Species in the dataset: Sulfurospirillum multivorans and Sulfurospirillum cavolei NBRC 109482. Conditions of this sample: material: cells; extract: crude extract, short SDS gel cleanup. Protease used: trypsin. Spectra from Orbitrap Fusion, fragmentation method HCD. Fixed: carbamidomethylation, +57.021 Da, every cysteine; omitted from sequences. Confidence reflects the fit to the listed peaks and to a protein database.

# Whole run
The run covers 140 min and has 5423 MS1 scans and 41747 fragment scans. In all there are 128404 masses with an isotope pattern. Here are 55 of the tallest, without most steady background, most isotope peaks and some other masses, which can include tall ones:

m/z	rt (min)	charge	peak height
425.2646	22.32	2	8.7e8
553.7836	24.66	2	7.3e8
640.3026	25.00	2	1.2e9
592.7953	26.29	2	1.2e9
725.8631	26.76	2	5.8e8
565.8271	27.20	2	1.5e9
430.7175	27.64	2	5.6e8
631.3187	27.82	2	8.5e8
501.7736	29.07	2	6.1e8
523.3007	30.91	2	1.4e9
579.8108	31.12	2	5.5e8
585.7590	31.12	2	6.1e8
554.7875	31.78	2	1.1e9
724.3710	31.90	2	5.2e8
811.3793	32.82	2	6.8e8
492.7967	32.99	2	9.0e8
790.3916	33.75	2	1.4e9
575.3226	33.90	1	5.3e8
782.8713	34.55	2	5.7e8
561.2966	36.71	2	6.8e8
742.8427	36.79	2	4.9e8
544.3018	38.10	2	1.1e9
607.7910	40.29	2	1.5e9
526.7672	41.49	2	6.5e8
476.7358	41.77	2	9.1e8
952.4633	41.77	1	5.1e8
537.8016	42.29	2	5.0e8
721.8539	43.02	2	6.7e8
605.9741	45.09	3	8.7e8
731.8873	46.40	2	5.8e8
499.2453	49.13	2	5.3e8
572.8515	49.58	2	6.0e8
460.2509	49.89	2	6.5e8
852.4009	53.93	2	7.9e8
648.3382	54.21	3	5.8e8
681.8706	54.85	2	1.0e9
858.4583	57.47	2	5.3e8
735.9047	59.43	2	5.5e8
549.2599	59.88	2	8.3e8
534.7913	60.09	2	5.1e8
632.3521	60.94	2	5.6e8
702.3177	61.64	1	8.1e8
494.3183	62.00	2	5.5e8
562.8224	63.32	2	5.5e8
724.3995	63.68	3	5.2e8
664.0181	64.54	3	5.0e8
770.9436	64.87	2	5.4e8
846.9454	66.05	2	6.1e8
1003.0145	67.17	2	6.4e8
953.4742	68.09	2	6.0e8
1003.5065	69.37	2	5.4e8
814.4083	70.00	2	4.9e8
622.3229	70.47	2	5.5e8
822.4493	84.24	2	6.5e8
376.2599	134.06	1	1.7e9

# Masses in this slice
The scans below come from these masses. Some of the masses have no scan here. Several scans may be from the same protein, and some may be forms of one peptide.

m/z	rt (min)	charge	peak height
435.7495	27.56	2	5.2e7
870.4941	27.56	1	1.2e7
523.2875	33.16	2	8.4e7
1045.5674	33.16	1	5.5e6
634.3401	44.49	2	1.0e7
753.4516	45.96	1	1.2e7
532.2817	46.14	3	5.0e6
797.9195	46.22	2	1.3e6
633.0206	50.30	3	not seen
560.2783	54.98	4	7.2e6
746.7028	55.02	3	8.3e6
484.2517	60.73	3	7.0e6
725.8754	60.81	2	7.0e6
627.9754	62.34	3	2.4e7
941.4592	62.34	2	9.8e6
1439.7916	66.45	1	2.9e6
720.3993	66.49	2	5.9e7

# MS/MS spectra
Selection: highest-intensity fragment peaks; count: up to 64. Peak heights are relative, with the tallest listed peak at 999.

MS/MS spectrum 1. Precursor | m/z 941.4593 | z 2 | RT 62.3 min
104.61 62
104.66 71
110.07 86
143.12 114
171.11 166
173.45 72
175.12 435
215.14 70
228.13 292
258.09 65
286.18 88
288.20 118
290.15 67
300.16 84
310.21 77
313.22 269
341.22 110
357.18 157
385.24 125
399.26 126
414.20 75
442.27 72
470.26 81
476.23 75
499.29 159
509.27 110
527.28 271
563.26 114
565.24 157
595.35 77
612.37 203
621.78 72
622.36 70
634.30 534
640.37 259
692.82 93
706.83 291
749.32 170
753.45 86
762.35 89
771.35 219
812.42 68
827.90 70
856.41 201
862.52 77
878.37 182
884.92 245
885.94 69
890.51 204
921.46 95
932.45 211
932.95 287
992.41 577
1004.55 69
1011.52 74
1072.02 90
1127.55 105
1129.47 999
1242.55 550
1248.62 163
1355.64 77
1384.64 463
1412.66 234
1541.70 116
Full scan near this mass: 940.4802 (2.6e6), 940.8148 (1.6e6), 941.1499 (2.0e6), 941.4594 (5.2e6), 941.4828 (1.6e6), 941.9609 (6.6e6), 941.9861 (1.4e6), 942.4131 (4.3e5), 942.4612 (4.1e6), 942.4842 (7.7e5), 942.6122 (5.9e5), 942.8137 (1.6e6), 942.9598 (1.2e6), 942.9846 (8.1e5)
Hits:
  IGGIEGLLHNEDASWDR (confident, 99%)
Fragment assignments: 110.07 [H immonium] | 143.12 [a2] | 171.11 [b2] | 175.12 [y1] | 228.13 [b3] | 290.15 [y2] | 300.16 [int GIE] | 313.22 [a4] | 341.22 [b4] | 357.18 [int GGIE] | 442.27 [a5] | 470.26 [b5] | 476.23 [y3] | 499.29 [a6] | 509.27 [b6-H2O] | 527.28 [b6] | 563.26 [y4] | 565.24 [y9^2+] | 612.37 [a7] | 621.78 [y10^2+] | 622.36 [b7-H2O] | 634.30 [y5] | 640.37 [b7] | 706.83 [y12^2+] | 749.32 [y6] | 753.45 [b8] | 762.35 [y13-H2O^2+] | 771.35 [y13^2+] | 827.90 [y14^2+] | 856.41 [y15^2+] | 862.52 [a9] | 878.37 [y7] | 884.92 [y16^2+] | 890.51 [b9] | 932.45 [precursor-H2O^2+] | 932.95 [precursor-NH3^2+] | 992.41 [y8] | 1004.55 [b10] | 1129.47 [y9] | 1242.55 [y10] | 1248.62 [b12] | 1355.64 [y11] | 1412.66 [y12] | 1541.70 [y13]

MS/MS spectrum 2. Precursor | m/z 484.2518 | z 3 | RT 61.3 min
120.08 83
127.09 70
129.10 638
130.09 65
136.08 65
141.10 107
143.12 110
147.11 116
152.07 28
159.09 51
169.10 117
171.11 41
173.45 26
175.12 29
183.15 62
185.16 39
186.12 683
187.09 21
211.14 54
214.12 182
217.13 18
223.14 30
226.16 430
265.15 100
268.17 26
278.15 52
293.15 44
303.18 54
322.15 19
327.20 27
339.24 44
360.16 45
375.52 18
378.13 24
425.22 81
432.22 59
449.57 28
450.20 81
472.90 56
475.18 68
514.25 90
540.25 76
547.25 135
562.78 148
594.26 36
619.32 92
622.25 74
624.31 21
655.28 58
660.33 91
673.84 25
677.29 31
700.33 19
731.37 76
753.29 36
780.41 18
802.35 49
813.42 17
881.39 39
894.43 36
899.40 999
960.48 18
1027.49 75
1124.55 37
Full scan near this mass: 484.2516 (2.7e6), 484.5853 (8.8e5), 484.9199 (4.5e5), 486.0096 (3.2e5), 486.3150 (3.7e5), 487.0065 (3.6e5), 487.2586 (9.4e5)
Hits:
  NVLPKPFDDFMK (confident, 99%)
Fragment assignments: 120.08 [F immonium] | 129.10 [y1-H2O] | 130.09 [y1-NH3] | 147.11 [y1] | 183.15 [int LP-CO] | 186.12 [a2] | 211.14 [int LP] | 214.12 [b2] | 226.16 [int PK] | 268.17 [b5-NH3^2+] | 278.15 [y2] | 327.20 [b3] | 339.24 [int LPK] | 360.16 [int PFD] | 375.52 [y9^3+] | 378.13 [int FDD] | 425.22 [y3] | 450.20 [y7^2+] | 475.18 [int PFDD] | 514.25 [y8^2+] | 540.25 [y4] | 562.78 [y9^2+] | 619.32 [y10^2+] | 622.25 [int PFDDF] | 655.28 [y5] | 700.33 [int PKPFDD] | 753.29 [int PFDDFM] | 802.35 [y6] | 881.39 [y7-H2O] | 899.40 [y7] | 1027.49 [y8] | 1124.55 [y9]

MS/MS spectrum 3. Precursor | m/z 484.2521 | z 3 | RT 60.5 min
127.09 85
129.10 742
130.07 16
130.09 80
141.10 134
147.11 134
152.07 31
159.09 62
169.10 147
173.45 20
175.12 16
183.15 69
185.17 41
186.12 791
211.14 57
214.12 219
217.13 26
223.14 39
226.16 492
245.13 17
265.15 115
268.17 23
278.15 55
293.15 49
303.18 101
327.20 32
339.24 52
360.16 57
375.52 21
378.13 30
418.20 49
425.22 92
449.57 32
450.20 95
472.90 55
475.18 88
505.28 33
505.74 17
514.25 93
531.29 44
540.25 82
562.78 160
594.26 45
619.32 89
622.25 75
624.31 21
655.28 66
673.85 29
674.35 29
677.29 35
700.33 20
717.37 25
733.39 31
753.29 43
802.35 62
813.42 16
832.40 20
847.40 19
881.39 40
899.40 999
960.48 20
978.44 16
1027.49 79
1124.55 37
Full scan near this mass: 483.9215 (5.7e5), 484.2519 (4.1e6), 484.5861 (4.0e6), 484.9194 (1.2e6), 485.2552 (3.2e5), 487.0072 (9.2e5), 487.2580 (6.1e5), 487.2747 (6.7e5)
The same precursor as scan 2. Recurring here: that scan's y7, y7^2+, y8, y8^2+, y9, y9^2+, y9^3+ and y10^2+.
Hits:
  NVLPKPFDDFMK (confident, 99%)
Fragment assignments: 129.10 [y1-H2O] | 130.09 [y1-NH3] | 147.11 [y1] | 183.15 [int LP-CO] | 186.12 [a2] | 211.14 [int LP] | 214.12 [b2] | 217.13 [int PF-CO] | 226.16 [int PK] | 245.13 [int PF] | 268.17 [b5-NH3^2+] | 278.15 [y2] | 327.20 [b3] | 339.24 [int LPK] | 360.16 [int PFD] | 375.52 [y9^3+] | 378.13 [int FDD] | 425.22 [y3] | 450.20 [y7^2+] | 475.18 [int PFDD] | 505.74 [y8-NH3^2+] | 514.25 [y8^2+] | 540.25 [y4] | 562.78 [y9^2+] | 619.32 [y10^2+] | 622.25 [int PFDDF] | 655.28 [y5] | 700.33 [int PKPFDD] | 753.29 [int PFDDFM] | 802.35 [y6] | 881.39 [y7-H2O] | 899.40 [y7] | 1027.49 [y8] | 1124.55 [y9]
Further peaks fit a co-eluting peptide: KATGFIDWLDQR, 3+, precursor 483.92. Ions: 175.12 [y1] | 303.18 [y2] | 418.20 [y3] | 505.28 [b5] | 531.29 [y4] | 717.37 [y5] | 733.39 [b7] | 832.40 [y6]

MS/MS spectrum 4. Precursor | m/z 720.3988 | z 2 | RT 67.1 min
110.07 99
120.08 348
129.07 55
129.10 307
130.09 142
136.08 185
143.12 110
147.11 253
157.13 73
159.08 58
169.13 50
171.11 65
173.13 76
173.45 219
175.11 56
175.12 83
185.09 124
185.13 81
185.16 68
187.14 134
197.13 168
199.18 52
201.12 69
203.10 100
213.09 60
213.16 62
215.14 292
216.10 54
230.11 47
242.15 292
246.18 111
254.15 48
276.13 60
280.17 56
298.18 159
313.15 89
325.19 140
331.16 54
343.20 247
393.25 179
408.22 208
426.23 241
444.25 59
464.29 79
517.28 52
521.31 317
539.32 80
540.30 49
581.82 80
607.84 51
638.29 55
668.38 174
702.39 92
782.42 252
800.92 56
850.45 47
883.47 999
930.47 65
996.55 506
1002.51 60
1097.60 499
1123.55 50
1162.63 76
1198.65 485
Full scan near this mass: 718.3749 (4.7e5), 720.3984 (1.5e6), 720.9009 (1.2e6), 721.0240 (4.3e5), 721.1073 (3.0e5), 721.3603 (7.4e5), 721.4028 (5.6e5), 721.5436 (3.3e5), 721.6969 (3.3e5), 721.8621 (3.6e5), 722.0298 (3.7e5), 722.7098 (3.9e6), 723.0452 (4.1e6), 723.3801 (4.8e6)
Hits:
  GAITTITNFGAFVK (confident, 99%)
Fragment assignments: 120.08 [F immonium] | 129.07 [b2] | 129.10 [y1-H2O] | 130.09 [y1-NH3] | 147.11 [y1] | 157.13 [int AI-CO] | 175.11 [int TT-CO] | 185.09 [int TT-H2O] | 185.13 [int AI] | 187.14 [int IT-CO] | 197.13 [int IT-H2O] | 203.10 [int TT] | 215.14 [int IT] | 216.10 [int TN] | 242.15 [b3] | 246.18 [y2] | 276.13 [int FGA] | 325.19 [b4-H2O] | 343.20 [b4] | 393.25 [y3] | 426.23 [b5-H2O] | 444.25 [b5] | 464.29 [y4] | 521.31 [y5] | 539.32 [b6-H2O] | 540.30 [y10-H2O^2+] | 668.38 [y6] | 782.42 [y7] | 883.47 [y8] | 996.55 [y9] | 1097.60 [y10] | 1198.65 [y11]

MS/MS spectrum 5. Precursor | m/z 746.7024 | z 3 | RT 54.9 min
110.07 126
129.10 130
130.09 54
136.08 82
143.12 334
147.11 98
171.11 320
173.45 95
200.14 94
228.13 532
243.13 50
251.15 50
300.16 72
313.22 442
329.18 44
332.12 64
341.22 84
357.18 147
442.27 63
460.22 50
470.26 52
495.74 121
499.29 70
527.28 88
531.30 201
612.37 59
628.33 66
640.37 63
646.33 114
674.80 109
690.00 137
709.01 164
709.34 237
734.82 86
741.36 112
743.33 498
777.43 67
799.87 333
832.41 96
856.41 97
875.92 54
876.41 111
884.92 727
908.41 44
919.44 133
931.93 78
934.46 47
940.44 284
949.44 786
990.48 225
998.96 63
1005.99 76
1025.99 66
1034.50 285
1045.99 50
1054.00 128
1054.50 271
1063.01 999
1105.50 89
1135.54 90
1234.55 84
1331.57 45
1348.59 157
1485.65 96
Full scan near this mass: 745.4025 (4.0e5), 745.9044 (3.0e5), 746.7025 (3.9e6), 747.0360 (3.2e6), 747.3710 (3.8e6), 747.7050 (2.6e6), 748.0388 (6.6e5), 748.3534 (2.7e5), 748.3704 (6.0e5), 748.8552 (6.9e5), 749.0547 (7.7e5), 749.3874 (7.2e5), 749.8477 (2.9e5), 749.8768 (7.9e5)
Relative to scan 1, the neutral mass is about 356.18 Da heavier. The peaks in common include scan 1's b2, b3, b4, b5, b6 and b7. Moved by the same mass: scan 1's y1 to 531.30 (y4 here), y2 to 646.33 (y5 here), y3 to 832.41 (y6 here), y4 to 919.44 (y7 here), y5 to 990.48 (y8 here).
Hits:
  IGGIEGLLHNEDASWDRNNK (confident, 99%)
Fragment assignments: 110.07 [H immonium] | 129.10 [y1-H2O] | 130.09 [y1-NH3] | 143.12 [a2] | 147.11 [y1] | 171.11 [b2] | 200.14 [a3] | 228.13 [b3] | 243.13 [int IE] | 251.15 [int LH] | 300.16 [int GIE] | 313.22 [a4] | 341.22 [b4] | 357.18 [int GGIE] | 442.27 [a5] | 460.22 [y7^2+] | 470.26 [b5] | 495.74 [y8^2+] | 499.29 [a6] | 527.28 [b6] | 531.30 [y4] | 612.37 [a7] | 640.37 [b7] | 646.33 [y5] | 674.80 [y11^2+] | 690.00 [y18^3+] | 709.01 [y19^3+] | 709.34 [y19^3+ iso1] | 734.82 [y12-NH3^2+] | 743.33 [y12^2+] | 799.87 [y13^2+] | 832.41 [y6] | 856.41 [y14^2+] | 875.92 [y15-H2O^2+] | 876.41 [y15-NH3^2+] | 884.92 [y15^2+] | 919.44 [y7] | 940.44 [y16-H2O^2+] | 949.44 [y16^2+] | 990.48 [y8] | 1005.99 [y17^2+] | 1025.99 [y18-NH3^2+] | 1034.50 [y18^2+] | 1054.00 [y19-H2O^2+] | 1054.50 [y19-NH3^2+] | 1063.01 [y19^2+] | 1105.50 [y9] | 1234.55 [y10] | 1331.57 [y11-NH3] | 1348.59 [y11] | 1485.65 [y12]

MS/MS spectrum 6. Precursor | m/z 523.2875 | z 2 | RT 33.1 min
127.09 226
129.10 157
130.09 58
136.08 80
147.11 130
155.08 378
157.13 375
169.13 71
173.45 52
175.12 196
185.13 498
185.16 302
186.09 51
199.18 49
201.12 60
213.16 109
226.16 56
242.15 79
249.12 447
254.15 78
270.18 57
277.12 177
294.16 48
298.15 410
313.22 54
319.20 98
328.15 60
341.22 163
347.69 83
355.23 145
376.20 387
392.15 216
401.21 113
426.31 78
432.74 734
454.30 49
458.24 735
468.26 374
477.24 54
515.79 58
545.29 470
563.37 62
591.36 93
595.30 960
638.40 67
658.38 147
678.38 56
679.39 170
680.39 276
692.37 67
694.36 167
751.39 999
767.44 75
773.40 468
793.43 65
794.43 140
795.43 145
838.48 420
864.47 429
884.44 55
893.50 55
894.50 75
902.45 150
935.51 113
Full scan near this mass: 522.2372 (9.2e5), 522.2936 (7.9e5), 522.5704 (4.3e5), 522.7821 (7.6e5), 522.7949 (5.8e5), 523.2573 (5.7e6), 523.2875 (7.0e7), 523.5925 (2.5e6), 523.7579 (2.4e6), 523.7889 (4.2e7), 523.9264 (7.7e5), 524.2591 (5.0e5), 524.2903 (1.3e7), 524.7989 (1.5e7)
Hits:
  GPVNPGTLYK (fairly confident, 90%)
Fragment assignments: 127.09 [a2] | 129.10 [y1-H2O] | 130.09 [y1-NH3] | 136.08 [Y immonium] | 147.11 [y1] | 155.08 [b2] | 226.16 [a3] | 254.15 [b3] | 678.38 [y6]

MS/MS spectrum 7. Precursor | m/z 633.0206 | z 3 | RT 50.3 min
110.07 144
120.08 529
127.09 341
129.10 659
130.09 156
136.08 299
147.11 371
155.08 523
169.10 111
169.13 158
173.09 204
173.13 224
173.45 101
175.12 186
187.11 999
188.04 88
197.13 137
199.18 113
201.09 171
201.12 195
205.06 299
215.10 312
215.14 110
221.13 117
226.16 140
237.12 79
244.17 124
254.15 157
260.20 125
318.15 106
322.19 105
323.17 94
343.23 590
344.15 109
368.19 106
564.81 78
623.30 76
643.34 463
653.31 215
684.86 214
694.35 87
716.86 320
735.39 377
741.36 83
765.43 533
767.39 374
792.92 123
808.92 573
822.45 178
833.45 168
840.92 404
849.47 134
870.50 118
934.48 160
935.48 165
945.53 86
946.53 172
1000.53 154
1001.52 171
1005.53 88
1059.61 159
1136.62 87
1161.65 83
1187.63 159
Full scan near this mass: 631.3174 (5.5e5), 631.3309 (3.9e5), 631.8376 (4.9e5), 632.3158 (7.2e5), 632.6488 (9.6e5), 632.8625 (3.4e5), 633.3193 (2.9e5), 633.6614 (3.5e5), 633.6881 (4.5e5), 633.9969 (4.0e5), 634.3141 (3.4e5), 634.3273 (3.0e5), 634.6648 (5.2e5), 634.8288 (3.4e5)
Compared with scan 6, this peptide measures about 851.48 Da heavier. Shared peaks include scan 6's b2, b3 and y1.
Hits:
  GPVNPGTLYKEGEVIPVK (fairly confident, 90%)
Fragment assignments: 127.09 [a2] | 129.10 [y1-H2O] | 130.09 [y1-NH3] | 136.08 [Y immonium] | 147.11 [y1] | 155.08 [b2] | 226.16 [a3] | 254.15 [b3] | 343.23 [y3] | 368.19 [b4] | 765.43 [y14^2+] | 822.45 [y15^2+] | 870.50 [y8] | 1161.65 [y10]

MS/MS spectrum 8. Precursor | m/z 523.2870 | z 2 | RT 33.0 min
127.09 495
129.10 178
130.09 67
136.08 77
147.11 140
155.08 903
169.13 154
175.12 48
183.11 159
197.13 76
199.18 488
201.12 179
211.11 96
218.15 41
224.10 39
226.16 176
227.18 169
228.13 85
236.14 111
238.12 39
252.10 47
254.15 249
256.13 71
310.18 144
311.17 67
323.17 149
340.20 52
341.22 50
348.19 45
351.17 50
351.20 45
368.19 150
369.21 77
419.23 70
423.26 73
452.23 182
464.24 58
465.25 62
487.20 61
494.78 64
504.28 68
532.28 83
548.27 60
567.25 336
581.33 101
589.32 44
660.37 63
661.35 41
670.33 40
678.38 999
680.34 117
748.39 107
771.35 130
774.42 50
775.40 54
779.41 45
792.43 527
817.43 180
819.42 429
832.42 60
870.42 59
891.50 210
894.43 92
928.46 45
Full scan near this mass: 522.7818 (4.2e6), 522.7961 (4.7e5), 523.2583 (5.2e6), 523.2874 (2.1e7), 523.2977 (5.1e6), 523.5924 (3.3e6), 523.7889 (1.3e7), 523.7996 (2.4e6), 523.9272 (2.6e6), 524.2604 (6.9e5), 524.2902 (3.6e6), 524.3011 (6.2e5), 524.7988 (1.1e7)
The same precursor as scan 6 and at about the same time. Shared peaks include scan 6's b2, b3, y1 and y6.
Hits:
  GPVNPGTLYK (confident, 99%)
Fragment assignments: 127.09 [a2] | 129.10 [y1-H2O] | 130.09 [y1-NH3] | 136.08 [Y immonium] | 147.11 [y1] | 155.08 [b2] | 169.13 [int PV-CO] | 197.13 [int PV] | 226.16 [a3] | 236.14 [b3-H2O] | 238.12 [int PGT-H2O] | 254.15 [b3] | 256.13 [int PGT] | 310.18 [y2] | 311.17 [int PVN] | 340.20 [a4] | 351.17 [b4-NH3] | 368.19 [b4] | 369.21 [int PGTL] | 423.26 [y3] | 465.25 [b5] | 494.78 [y9^2+] | 532.28 [int PGTLY] | 581.33 [y5] | 660.37 [y6-H2O] | 661.35 [y6-NH3] | 678.38 [y6] | 774.42 [y7-H2O] | 775.40 [y7-NH3] | 792.43 [y7] | 891.50 [y8]
Further peaks fit a co-eluting peptide: LIASLEANSK, 2+, precursor 523.30. Ions: 227.18 [b2] | 348.19 [y3] | 419.23 [y4] | 548.27 [y5] | 748.39 [y7] | 819.42 [y8]

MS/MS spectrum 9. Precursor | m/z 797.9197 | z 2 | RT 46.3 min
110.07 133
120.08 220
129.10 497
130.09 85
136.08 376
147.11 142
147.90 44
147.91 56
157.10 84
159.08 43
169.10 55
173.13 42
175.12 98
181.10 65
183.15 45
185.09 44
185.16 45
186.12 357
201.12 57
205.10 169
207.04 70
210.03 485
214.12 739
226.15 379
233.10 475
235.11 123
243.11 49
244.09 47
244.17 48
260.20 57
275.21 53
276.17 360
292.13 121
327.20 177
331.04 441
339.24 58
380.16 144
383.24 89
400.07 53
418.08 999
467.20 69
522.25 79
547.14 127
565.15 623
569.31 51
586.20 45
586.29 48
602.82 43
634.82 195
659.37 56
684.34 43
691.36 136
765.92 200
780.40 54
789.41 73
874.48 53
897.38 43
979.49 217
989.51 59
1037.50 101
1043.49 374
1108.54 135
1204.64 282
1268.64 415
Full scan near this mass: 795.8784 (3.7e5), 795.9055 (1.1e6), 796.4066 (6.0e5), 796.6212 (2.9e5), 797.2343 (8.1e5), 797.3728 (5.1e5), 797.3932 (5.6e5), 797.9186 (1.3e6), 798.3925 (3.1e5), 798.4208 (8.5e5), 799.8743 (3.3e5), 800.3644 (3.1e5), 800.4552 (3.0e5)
Against scan 3, this peptide measures about 144.09 Da heavier. The peaks in common include scan 3's b2, b3 and y1. Shifted by that mass, divided by the ion's charge: scan 3's y3 to 569.31 (y4 here), y4 to 684.34 (y5 here), y7 to 1043.49 (y8 here), y7^2+ to 522.25 (y8^2+ here), y8^2+ to 586.29 (y9^2+ here).
Hits:
  NVLPKPFDDFM[+15.9949]KK (confident, 99%)
Fragment assignments: 120.08 [F immonium] | 129.10 [y1-H2O] | 130.09 [y1-NH3] | 147.11 [y1] | 186.12 [a2] | 214.12 [b2] | 275.21 [y2] | 327.20 [b3] | 339.24 [int LPK] | 522.25 [y8^2+] | 569.31 [y4] | 586.29 [y9^2+] | 602.82 [y10-CH4SO^2+] | 634.82 [y10^2+] | 659.37 [y11-CH4SO^2+] | 684.34 [y5] | 691.36 [y11^2+] | 765.92 [precursor-CH4SO^2+] | 789.41 [precursor-NH3^2+] | 979.49 [y8-CH4SO] | 1043.49 [y8] | 1204.64 [y10-CH4SO] | 1268.64 [y10]

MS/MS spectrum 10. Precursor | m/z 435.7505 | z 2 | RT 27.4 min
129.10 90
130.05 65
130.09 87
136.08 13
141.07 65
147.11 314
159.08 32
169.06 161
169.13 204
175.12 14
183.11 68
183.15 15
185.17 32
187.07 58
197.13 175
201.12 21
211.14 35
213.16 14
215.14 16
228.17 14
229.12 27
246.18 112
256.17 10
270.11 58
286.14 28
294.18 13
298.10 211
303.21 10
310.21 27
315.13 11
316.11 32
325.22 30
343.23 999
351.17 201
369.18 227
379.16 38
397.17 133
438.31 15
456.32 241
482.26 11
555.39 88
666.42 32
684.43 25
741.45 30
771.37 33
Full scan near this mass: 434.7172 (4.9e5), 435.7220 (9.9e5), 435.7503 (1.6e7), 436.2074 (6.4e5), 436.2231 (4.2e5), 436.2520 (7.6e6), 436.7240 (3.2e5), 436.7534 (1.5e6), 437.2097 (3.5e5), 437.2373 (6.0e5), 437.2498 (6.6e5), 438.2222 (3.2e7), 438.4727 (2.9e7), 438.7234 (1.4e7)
Hits:
  EGEVIPVK (confident, 99%)
Fragment assignments: 129.10 [y1-H2O] | 130.09 [y1-NH3] | 147.11 [y1] | 159.08 [a2] | 169.06 [b2-H2O] | 169.13 [int PV-CO] | 183.15 [int IP-CO] | 185.17 [int VI-CO] | 187.07 [b2] | 197.13 [int PV] | 201.12 [int EV-CO] | 211.14 [int IP] | 213.16 [int VI] | 228.17 [y2-H2O] | 229.12 [int EV] | 246.18 [y2] | 286.14 [int GEV] | 298.10 [b3-H2O] | 310.21 [int VIP] | 316.11 [b3] | 325.22 [y3-H2O] | 343.23 [y3] | 397.17 [b4-H2O] | 438.31 [y4-H2O] | 456.32 [y4] | 555.39 [y5] | 666.42 [y6-H2O] | 684.43 [y6] | 741.45 [y7]

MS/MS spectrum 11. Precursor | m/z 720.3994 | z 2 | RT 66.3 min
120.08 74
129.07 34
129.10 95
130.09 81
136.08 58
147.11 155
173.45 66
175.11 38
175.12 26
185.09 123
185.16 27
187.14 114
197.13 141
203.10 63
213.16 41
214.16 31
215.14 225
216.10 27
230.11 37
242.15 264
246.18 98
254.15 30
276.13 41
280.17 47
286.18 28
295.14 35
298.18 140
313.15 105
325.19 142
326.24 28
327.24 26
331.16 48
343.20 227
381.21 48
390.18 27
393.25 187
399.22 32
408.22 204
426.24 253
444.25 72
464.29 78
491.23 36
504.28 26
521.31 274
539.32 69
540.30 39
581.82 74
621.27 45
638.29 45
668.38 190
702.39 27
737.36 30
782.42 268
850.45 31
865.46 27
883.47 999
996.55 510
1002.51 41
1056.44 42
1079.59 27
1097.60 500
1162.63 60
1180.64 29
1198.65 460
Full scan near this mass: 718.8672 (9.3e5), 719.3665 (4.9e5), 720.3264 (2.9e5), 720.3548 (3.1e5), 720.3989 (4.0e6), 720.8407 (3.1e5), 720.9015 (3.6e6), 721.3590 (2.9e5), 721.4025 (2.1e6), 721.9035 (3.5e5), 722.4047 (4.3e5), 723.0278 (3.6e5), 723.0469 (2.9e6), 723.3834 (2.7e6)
Same precursor as scan 4. The peaks in common include that scan's y4, y5, y6, y7, y8, y9, y10 and y11.
Hits:
  GAITTITNFGAFVK (confident, 99%)
Fragment assignments: 120.08 [F immonium] | 129.07 [b2] | 129.10 [y1-H2O] | 130.09 [y1-NH3] | 147.11 [y1] | 175.11 [int TT-CO] | 185.09 [int TT-H2O] | 187.14 [int IT-CO] | 197.13 [int IT-H2O] | 203.10 [int TT] | 214.16 [a3] | 215.14 [int IT] | 216.10 [int TN] | 242.15 [b3] | 246.18 [y2] | 276.13 [int FGA] | 286.18 [int AIT] | 325.19 [b4-H2O] | 343.20 [b4] | 390.18 [int NFGA] | 393.25 [y3] | 426.24 [b5-H2O] | 444.25 [b5] | 464.29 [y4] | 504.28 [y5-NH3] | 521.31 [y5] | 539.32 [b6-H2O] | 540.30 [y10-H2O^2+] | 668.38 [y6] | 782.42 [y7] | 865.46 [y8-H2O] | 883.47 [y8] | 996.55 [y9] | 1079.59 [y10-H2O] | 1097.60 [y10] | 1180.64 [y11-H2O] | 1198.65 [y11]

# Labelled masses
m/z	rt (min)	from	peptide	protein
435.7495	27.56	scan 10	EGEVIPVK	SSU ribosomal protein S1p (A0AA86AJX6)
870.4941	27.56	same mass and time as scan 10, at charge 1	EGEVIPVK	SSU ribosomal protein S1p (A0AA86AJX6)
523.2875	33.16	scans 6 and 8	GPVNPGTLYK	SSU ribosomal protein S1p (A0AA86AJX6)
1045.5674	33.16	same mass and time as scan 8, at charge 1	GPVNPGTLYK	SSU ribosomal protein S1p (A0AA86AJX6)
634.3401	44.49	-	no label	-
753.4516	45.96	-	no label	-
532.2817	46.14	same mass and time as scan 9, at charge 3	NVLPKPFDDFM[+15.9949]KK	SSU ribosomal protein S1p (A0AA86AJX6)
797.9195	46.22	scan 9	NVLPKPFDDFM[+15.9949]KK	SSU ribosomal protein S1p (A0AA86AJX6)
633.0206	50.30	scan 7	GPVNPGTLYKEGEVIPVK	SSU ribosomal protein S1p (A0AA86AJX6)
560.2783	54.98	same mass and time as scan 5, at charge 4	IGGIEGLLHNEDASWDRNNK	SSU ribosomal protein S1p (A0AA86AJX6)
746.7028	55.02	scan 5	IGGIEGLLHNEDASWDRNNK	SSU ribosomal protein S1p (A0AA86AJX6)
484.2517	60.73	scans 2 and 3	NVLPKPFDDFMK	SSU ribosomal protein S1p (A0AA86AJX6)
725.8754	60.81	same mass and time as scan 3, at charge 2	NVLPKPFDDFMK	SSU ribosomal protein S1p (A0AA86AJX6)
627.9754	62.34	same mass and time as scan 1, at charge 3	IGGIEGLLHNEDASWDR	SSU ribosomal protein S1p (A0AA86AJX6)
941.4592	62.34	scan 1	IGGIEGLLHNEDASWDR	SSU ribosomal protein S1p (A0AA86AJX6)
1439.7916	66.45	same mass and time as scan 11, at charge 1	GAITTITNFGAFVK	SSU ribosomal protein S1p (A0AA86AJX6)
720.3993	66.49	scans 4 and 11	GAITTITNFGAFVK	SSU ribosomal protein S1p (A0AA86AJX6)

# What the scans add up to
- Scans 1, 2, 3, 4, 5, 6, 7, 8, 9, 10 and 11: 8 peptides of SSU ribosomal protein S1p (SMUL_0798, A0AA86AJX6). These scans cover residues 251-268, 372-384 and 393-426 of its 569 residues.